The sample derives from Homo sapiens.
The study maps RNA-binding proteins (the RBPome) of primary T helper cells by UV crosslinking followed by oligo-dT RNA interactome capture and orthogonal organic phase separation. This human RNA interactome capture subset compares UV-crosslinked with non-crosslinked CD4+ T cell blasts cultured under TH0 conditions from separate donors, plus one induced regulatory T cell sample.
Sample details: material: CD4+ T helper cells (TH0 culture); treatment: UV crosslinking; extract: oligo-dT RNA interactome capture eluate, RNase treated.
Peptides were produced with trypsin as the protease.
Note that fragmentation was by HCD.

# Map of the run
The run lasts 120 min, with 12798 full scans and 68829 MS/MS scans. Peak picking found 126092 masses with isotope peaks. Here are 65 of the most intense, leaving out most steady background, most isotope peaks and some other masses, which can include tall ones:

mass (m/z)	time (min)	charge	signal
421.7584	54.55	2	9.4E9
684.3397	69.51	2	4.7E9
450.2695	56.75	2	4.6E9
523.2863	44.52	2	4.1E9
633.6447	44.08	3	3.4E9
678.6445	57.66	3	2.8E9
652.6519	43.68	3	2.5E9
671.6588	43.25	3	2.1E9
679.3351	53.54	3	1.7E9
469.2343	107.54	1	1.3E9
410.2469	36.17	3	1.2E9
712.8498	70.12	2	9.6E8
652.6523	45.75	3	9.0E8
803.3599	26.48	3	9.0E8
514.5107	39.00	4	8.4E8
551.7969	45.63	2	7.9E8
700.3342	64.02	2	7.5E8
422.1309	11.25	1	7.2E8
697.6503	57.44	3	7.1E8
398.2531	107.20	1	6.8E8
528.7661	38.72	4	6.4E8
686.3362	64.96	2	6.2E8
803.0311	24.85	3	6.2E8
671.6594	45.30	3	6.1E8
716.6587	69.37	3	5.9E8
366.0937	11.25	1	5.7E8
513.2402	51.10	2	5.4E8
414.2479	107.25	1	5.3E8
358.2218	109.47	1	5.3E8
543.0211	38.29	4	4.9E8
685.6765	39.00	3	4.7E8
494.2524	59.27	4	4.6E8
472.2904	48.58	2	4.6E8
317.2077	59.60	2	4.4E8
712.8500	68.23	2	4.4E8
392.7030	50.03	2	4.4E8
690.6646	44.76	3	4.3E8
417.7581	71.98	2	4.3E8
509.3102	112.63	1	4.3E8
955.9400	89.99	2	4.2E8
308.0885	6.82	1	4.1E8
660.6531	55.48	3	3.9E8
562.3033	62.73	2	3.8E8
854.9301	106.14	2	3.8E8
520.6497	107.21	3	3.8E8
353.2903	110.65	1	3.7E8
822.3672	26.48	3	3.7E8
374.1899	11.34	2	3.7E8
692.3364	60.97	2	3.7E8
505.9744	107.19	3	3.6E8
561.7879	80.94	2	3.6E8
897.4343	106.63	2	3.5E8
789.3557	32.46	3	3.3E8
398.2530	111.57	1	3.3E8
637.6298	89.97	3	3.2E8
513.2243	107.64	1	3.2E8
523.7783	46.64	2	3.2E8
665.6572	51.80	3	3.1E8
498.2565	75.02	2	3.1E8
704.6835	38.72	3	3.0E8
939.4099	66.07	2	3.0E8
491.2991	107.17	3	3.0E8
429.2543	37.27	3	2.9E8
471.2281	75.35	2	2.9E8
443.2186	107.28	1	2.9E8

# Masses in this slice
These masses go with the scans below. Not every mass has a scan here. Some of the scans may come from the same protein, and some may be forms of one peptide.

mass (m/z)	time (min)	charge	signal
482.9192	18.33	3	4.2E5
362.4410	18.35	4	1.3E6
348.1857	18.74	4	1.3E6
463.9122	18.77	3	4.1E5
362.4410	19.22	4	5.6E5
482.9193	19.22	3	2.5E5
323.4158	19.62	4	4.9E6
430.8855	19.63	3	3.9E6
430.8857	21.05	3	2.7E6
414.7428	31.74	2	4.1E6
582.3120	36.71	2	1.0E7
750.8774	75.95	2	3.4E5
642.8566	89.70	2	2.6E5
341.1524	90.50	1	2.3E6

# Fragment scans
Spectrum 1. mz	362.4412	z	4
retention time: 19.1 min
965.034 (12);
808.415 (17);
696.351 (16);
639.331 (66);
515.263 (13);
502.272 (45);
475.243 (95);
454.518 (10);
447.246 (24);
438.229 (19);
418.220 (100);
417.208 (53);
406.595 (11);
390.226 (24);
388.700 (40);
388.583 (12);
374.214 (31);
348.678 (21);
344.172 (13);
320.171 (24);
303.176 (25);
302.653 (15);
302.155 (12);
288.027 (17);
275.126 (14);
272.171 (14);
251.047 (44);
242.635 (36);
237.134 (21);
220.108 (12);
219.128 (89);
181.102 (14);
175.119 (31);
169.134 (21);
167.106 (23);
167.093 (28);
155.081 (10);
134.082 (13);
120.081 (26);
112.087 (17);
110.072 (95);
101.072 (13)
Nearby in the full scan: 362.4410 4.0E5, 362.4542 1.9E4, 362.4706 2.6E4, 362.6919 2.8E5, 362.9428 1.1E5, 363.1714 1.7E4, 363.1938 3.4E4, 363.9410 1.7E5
Likeliest peptide: (cam)-RFGGPVHHQAQR 0.60 / RFGGPVH(cam)HQAQR 0.05 / something unlisted 0.35
Interpreted peaks for the first candidate:
Q immonium: 101.07
H immonium: 110.07
R-NH3 immonium: 112.09
F immonium: 120.08
int. GP: 155.08
y1: 175.12
b2++: 181.10
int. VH: 237.13
int. HH: 275.13
y2: 303.18
y5++: 320.17
b2-NH3: 344.17
y3: 374.21
y6++: 388.70
a3: 390.23
b3: 418.22
y7++: 438.23
a4: 447.25
b4: 475.24
y4: 502.27
y9++: 515.26
y5: 639.33
b7: 808.42

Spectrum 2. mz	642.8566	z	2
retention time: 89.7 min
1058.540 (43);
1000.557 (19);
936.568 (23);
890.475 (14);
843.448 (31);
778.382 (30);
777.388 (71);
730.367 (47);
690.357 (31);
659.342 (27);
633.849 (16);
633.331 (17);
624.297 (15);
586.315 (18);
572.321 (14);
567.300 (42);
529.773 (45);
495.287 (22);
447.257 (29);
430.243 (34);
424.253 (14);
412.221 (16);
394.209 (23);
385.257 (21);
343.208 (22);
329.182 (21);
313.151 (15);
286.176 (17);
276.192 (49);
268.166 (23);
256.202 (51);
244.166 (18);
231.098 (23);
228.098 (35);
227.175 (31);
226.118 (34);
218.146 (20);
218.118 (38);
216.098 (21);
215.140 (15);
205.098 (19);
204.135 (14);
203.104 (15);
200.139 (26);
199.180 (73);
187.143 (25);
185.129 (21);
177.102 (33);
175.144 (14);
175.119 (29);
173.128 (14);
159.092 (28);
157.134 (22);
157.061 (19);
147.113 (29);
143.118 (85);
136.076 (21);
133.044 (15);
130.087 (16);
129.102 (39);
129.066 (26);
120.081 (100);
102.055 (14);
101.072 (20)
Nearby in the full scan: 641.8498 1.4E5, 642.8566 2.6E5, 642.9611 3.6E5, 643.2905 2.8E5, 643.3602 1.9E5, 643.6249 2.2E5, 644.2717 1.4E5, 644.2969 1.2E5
Likeliest peptide: LLSQLYHSPAR 0.99
Interpreted peaks:
Q immonium: 101.07
Y immonium: 136.08
y1: 175.12
a2: 199.18
b2: 227.18
int. LSQ: 329.18
y3: 343.21
b4-H2O: 424.25
y4: 430.24
y9++: 529.77
y5: 567.30
y10++: 586.32
p-H2O++: 633.85
y6: 730.37
y7: 843.45
y9: 1058.54

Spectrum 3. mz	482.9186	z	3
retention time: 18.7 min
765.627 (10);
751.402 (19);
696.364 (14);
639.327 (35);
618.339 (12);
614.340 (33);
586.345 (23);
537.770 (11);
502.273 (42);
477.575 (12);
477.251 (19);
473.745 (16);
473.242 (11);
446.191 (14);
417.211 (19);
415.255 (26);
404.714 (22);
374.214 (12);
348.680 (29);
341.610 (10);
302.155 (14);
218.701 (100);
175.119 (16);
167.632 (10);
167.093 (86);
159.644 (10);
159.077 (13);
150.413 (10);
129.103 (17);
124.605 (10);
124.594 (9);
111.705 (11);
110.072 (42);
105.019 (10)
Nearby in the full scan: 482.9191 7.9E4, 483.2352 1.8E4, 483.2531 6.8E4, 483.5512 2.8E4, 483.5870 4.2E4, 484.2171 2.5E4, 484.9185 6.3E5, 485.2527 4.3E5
Likeliest peptide: RFGGPVHH(cam)QAQR 0.30 / RFGGPVH(cam)HQAQR 0.10 / something unlisted 0.60
Interpreted peaks for the first candidate:
H immonium: 110.07
y1: 175.12
y5++: 348.68
y3: 374.21
y6++: 417.21
b8++: 473.24
y4: 502.27
a6: 586.35
b6: 614.34
b7: 751.40

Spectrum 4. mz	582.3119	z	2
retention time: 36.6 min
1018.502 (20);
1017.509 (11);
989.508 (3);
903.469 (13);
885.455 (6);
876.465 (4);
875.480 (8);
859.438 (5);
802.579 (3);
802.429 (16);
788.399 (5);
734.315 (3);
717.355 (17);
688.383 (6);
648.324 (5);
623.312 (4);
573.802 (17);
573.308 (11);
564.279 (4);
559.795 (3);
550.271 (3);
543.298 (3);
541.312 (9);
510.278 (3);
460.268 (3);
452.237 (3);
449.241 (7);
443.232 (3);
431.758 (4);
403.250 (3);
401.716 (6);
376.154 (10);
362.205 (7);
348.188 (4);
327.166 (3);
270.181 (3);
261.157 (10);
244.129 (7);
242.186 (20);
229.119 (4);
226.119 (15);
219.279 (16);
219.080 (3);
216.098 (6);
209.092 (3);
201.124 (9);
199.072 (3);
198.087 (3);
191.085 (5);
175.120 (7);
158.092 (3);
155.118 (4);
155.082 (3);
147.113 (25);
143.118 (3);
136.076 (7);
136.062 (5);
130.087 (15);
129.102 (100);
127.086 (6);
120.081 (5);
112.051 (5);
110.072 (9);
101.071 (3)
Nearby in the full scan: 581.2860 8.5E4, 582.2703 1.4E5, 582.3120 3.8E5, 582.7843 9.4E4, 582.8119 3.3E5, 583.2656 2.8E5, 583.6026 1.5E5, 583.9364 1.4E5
Likeliest peptide: (cam)-VIRDFNTNK 0.60 / VIRD(cam)FNTNK 0.10 / something unlisted 0.30
Interpreted peaks for the first candidate:
F immonium: 120.08
a1: 129.10
y1-NH3: 130.09
y1: 147.11
int. NT-H2O: 198.09
int. NT: 216.10
a2: 242.19
y2-NH3: 244.13
y2: 261.16
b2: 270.18
y3: 362.21
b6++: 401.72
b7-H2O++: 443.23
b7++: 452.24
b4: 541.31
p-H2O++: 573.31
p-NH3++: 573.80
y5: 623.31
b5: 688.38
b6: 802.43
a7: 875.48
b7-H2O: 885.46
b7: 903.47
y8-H2O: 989.51
b8: 1017.51

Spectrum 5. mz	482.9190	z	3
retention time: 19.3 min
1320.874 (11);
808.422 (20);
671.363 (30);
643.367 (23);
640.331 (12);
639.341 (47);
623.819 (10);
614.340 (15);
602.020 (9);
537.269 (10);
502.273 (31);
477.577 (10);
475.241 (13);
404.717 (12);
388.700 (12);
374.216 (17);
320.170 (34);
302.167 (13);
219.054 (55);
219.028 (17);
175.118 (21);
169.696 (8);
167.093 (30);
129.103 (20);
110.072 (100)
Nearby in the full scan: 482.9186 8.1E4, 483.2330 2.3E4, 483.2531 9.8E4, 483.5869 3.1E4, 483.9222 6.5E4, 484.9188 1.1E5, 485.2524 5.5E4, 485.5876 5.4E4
Likeliest peptide: (cam)-RFGGPVHHQAQR 0.70 / something unlisted 0.30
Interpreted peaks:
H immonium: 110.07
y1: 175.12
y5++: 320.17
y3: 374.22
y6++: 388.70
b7++: 404.72
b4: 475.24
y4: 502.27
b9++: 537.27
y5: 639.34
a6: 643.37
b6: 671.36
b7: 808.42

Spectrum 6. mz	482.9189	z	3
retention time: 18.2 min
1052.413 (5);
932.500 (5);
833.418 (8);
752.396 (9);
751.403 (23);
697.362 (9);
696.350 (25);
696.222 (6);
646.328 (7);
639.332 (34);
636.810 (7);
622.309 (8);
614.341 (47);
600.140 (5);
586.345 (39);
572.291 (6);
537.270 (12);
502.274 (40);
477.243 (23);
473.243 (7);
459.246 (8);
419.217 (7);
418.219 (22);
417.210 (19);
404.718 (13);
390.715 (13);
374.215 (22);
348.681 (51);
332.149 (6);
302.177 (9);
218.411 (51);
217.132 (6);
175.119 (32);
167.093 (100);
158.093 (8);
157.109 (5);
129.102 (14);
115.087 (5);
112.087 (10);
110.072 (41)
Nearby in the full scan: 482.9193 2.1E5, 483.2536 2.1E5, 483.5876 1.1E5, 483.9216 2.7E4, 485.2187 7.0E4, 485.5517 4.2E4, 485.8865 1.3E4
Likeliest peptide: RFGGPVHH(cam)QAQR 0.60 / RFGGPVH(cam)HQAQR 0.10 / something unlisted 0.30
Interpreted peaks for the first candidate:
H immonium: 110.07
R-NH3 immonium: 112.09
y1-H2O: 157.11
y1-NH3: 158.09
y1: 175.12
int. HH(cam): 332.15
y5++: 348.68
y3: 374.22
y6++: 417.21
b4: 418.22
b8++: 473.24
p-NH3+++: 477.24
y4: 502.27
b9++: 537.27
y10++: 572.29
a6: 586.35
b6: 614.34
y5: 696.35
b7: 751.40
y6: 833.42

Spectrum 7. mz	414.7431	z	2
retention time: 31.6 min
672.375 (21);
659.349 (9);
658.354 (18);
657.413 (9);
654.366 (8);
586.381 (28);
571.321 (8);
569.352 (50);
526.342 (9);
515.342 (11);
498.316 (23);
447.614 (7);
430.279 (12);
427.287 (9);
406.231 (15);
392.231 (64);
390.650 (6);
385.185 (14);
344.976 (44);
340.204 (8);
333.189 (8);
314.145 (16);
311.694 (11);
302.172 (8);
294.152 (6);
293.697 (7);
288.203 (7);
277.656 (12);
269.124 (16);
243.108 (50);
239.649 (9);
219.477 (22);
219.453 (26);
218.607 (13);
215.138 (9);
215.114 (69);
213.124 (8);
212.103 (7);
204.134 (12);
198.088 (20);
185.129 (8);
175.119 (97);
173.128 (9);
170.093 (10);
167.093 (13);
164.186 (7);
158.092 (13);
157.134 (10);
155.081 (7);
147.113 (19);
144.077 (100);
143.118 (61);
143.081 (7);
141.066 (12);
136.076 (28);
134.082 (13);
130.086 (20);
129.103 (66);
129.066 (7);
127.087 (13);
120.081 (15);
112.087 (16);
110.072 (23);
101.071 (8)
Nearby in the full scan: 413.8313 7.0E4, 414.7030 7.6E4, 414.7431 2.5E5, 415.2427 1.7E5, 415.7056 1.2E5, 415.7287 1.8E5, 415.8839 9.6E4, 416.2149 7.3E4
Likeliest peptide: (cam)-ANARALR 0.80 / something unlisted 0.20
Interpreted peaks:
a1: 101.07
R-NH3 immonium: 112.09
b1: 129.07
y1-NH3: 158.09
y1: 175.12
a2: 215.11
b2: 243.11
y2: 288.20
y5++: 293.70
b3: 314.15
p-NH3++: 406.23
y4-NH3: 498.32
y4: 515.34
y5-NH3: 569.35
y5: 586.38
b6: 654.37

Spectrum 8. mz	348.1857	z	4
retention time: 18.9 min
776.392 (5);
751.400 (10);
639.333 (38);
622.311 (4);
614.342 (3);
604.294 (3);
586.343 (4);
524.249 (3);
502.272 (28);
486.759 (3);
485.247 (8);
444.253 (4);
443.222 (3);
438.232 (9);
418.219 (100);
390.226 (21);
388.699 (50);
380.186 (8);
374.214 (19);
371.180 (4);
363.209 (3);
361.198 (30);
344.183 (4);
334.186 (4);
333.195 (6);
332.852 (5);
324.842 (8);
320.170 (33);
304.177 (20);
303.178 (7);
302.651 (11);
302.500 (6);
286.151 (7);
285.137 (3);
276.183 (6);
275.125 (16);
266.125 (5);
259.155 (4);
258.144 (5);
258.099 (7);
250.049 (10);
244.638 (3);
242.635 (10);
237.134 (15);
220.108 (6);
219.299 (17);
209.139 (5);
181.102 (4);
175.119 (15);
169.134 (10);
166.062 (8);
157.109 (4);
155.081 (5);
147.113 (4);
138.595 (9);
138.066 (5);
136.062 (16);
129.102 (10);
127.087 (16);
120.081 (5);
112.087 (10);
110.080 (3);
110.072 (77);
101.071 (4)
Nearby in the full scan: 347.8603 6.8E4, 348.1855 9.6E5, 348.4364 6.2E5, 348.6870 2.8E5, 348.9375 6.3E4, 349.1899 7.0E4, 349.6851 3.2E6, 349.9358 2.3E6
Likeliest peptide: RFGGPVHHQAQR 0.99
Interpreted peaks:
Q immonium: 101.07
H immonium: 110.07
R-NH3 immonium: 112.09
F immonium: 120.08
int. GP-CO: 127.09
int. GP: 155.08
y1-H2O: 157.11
y1: 175.12
b3++: 181.10
int. VH-CO: 209.14
int. VH: 237.13
b5++: 258.14
int. HQ: 266.13
int. HH: 275.13
a2: 276.18
y2-NH3: 286.15
y2: 303.18
b2: 304.18
y5++: 320.17
y8+++: 324.84
int. PVH: 334.19
b3: 361.20
y3: 374.21
y6-NH3++: 380.19
y6++: 388.70
a4: 390.23
b4: 418.22
y7++: 438.23
y4-NH3: 485.25
y8++: 486.76
y4: 502.27
a6: 586.34
b6: 614.34
y5-NH3: 622.31
y5: 639.33
b7: 751.40
y6: 776.39

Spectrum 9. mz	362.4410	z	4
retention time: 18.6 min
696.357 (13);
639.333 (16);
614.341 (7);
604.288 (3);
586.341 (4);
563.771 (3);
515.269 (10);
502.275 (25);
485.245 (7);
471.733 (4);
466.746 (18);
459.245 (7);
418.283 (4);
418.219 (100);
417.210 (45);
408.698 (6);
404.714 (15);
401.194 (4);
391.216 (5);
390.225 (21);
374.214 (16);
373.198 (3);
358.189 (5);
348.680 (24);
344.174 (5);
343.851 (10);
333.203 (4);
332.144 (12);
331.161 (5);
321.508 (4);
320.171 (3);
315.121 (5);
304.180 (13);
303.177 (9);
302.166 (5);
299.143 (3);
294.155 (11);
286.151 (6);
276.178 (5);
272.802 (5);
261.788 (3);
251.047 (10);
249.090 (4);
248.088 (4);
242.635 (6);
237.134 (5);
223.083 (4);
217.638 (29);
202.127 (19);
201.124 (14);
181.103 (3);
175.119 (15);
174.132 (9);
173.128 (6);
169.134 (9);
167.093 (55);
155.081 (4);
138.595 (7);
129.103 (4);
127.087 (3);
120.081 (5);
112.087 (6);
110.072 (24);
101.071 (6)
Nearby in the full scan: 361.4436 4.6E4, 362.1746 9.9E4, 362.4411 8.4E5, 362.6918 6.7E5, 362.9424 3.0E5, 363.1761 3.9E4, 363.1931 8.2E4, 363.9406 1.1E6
Relative to scan 8, this peptide measures about 57.02 Da heavier. Recurring here: that scan's b4, b6, y1, y2, y3, y4, y5 and y5++. Moved by the same mass, divided by the ion's charge: that scan's y6++ to 417.21, y7++ to 466.75, y8+++ to 343.85.
Likeliest peptide: RFGGPVH(cam)HQAQR 0.55 / RFGGPVHH(cam)QAQR 0.20 / something unlisted 0.25
Interpreted peaks for the first candidate:
Q immonium: 101.07
H immonium: 110.07
R-NH3 immonium: 112.09
F immonium: 120.08
int. GP-CO: 127.09
int. GP: 155.08
y1: 175.12
b3++: 181.10
a2: 276.18
y2-NH3: 286.15
int. VH(cam): 294.16
y2: 303.18
b2: 304.18
y5++: 320.17
int. H(cam)H: 332.14
a3: 333.20
y8+++: 343.85
b3-NH3: 344.17
p-NH3++++: 358.19
y3: 374.21
a4: 390.23
b4-NH3: 401.19
b7++: 404.71
y6-NH3++: 408.70
y6++: 417.21
b4: 418.22
y7++: 466.75
y4-NH3: 485.25
y4: 502.28
b5: 515.27
y10-NH3++: 563.77
b6: 614.34
y5: 639.33

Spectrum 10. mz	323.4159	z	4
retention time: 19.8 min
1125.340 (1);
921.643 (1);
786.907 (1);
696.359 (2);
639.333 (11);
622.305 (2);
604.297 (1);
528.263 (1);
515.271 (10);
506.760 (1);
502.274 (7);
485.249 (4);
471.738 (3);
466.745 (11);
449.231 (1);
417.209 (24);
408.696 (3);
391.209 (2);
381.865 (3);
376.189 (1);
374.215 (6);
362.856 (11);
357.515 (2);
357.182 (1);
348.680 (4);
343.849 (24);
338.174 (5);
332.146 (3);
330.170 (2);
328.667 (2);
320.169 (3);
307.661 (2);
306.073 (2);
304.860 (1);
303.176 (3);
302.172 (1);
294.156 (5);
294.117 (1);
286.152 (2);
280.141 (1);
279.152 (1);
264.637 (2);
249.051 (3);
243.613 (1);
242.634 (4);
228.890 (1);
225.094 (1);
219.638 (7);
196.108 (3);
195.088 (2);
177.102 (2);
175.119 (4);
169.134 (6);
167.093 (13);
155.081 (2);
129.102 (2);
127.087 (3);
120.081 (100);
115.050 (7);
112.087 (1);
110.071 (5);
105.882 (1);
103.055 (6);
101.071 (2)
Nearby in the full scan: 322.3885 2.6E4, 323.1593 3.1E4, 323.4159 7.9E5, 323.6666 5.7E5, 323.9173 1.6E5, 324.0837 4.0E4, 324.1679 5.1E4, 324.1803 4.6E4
Against scan 8, this peptide measures about 99.08 Da lighter. Shared peaks include that scan's y1, y2, y3, y4, y5 and y5++.
Likeliest peptide: FGGPVH(cam)HQAQR 0.70 / something unlisted 0.30
Interpreted peaks:
Q immonium: 101.07
H immonium: 110.07
R-NH3 immonium: 112.09
int. GG: 115.05
F immonium: 120.08
int. GP-CO: 127.09
int. GP: 155.08
y1: 175.12
a2: 177.10
y2-NH3: 286.15
int. VH(cam): 294.16
y2: 303.18
y5++: 320.17
int. H(cam)H: 332.15
y8+++: 343.85
y9+++: 362.86
y3: 374.22
y10+++: 381.87
int. PVH(cam): 391.21
y6-NH3++: 408.70
y6++: 417.21
y7++: 466.75
y4-NH3: 485.25
y4: 502.27
y8-NH3++: 506.76
y8++: 515.27
y5-NH3: 622.31
y5: 639.33

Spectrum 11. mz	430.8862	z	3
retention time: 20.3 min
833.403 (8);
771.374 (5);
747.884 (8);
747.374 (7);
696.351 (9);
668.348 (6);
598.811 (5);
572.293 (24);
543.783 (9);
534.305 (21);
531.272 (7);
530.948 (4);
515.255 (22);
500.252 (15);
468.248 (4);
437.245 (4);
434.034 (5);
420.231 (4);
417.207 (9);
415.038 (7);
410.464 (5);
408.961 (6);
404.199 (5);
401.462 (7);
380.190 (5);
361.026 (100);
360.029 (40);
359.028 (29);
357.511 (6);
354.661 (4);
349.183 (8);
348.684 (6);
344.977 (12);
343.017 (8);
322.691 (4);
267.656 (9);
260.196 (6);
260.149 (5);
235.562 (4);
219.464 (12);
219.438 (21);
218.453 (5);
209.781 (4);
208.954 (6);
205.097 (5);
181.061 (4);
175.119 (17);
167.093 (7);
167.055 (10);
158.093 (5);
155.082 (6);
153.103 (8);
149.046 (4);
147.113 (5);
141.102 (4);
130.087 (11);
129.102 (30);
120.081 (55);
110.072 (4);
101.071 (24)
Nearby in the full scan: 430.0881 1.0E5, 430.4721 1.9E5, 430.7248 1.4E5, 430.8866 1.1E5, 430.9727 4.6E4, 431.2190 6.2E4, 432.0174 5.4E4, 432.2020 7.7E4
Likeliest peptide: FGGPVHH(cam)QAQR 0.65 / something unlisted 0.35
Interpreted peaks:
Q immonium: 101.07
H immonium: 110.07
F immonium: 120.08
y1-NH3: 158.09
y1: 175.12
b2: 205.10
y5++: 348.68
y6++: 417.21
y9++: 543.78
y10++: 572.29
y5: 696.35
b7-H2O: 771.37
y6: 833.40

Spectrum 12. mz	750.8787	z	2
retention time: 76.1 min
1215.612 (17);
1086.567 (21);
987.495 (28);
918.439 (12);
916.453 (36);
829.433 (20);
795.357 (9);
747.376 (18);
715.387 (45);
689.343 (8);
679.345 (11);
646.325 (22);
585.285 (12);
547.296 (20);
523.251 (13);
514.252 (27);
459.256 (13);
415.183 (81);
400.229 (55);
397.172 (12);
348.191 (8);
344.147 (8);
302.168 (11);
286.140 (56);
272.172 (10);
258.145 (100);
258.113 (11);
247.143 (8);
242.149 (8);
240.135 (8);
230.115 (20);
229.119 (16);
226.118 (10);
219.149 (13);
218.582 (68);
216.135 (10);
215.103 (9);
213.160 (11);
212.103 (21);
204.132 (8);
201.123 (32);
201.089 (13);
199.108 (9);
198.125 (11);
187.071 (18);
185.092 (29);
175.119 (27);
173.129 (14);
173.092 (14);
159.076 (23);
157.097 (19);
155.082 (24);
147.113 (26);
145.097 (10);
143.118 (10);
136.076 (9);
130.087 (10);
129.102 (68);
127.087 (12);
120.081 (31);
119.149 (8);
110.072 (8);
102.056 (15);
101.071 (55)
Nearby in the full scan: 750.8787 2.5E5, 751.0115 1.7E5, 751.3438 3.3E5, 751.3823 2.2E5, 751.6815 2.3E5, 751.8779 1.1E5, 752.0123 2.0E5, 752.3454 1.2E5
Likeliest peptide: (cam)-DIEVASNPAFPQR 0.40 / D(cam)IEVASNPAFPQR 0.30 / something unlisted 0.30
Interpreted peaks for the first candidate:
Q immonium: 101.07
E immonium: 102.06
F immonium: 120.08
int. AS: 159.08
y1: 175.12
int. PQ-CO: 198.13
int. EV-CO: 201.12
int. NP: 212.10
int. PQ: 226.12
int. EV: 229.12
a2: 258.15
b2: 286.14
b3-H2O: 397.17
y3: 400.23
b3: 415.18
b4: 514.25
y4: 547.30
b5: 585.29
y6: 715.39
y7: 829.43
y8: 916.45
y9: 987.50
y10: 1086.57
y11: 1215.61

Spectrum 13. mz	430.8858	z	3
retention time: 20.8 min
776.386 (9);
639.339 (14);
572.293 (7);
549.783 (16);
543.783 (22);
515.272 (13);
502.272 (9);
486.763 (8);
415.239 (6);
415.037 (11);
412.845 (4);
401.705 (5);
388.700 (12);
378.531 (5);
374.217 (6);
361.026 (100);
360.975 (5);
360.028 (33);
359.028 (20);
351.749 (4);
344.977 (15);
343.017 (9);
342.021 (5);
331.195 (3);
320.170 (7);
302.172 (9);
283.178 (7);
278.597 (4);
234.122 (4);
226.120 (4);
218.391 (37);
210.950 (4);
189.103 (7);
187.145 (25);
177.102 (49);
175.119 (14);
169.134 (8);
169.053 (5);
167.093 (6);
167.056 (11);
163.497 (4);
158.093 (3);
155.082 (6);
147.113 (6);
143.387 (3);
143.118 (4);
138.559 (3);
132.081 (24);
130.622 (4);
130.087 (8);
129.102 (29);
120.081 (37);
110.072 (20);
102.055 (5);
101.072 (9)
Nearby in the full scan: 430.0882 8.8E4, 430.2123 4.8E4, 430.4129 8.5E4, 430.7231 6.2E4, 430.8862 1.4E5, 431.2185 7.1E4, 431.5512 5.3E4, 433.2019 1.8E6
Likeliest peptide: unknown

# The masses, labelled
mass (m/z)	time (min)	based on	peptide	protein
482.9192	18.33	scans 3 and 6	RFGGPVHH(cam)QAQR (uncertain)	ELAVL1, if the peptide is right
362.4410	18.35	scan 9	RFGGPVH(cam)HQAQR (uncertain)	ELAVL1, if the peptide is right
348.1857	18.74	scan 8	RFGGPVHHQAQR	ELAVL1
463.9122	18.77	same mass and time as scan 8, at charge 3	RFGGPVHHQAQR	ELAVL1
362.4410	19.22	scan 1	(cam)-RFGGPVHHQAQR (uncertain)	ELAVL1, if the peptide is right
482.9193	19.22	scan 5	(cam)-RFGGPVHHQAQR (uncertain)	ELAVL1, if the peptide is right
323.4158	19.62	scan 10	FGGPVH(cam)HQAQR (uncertain)	ELAVL1, if the peptide is right
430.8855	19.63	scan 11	FGGPVHH(cam)QAQR (uncertain)	ELAVL1, if the peptide is right
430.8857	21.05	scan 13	unassigned	-
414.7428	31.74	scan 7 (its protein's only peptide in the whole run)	(cam)-ANARALR (uncertain)	YARS2, if the peptide is right (rests on one peptide)
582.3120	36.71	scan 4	(cam)-VIRDFNTNK (uncertain)	ELAVL1 (or a close relative), if the peptide is right
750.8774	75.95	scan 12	(cam)-DIEVASNPAFPQR (only a guess)	HELZ, if the peptide is right
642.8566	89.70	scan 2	LLSQLYHSPAR	ELAVL1
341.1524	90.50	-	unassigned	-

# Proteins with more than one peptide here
- Scans 2 and 8: 2 peptides of ELAV-like protein 1 (ELAVL1, Q15717). These scans cover residues 195-217 of its 326 residues. Scans 1, 3, 4, 5, 6, 9, 10 and 11 may belong here too.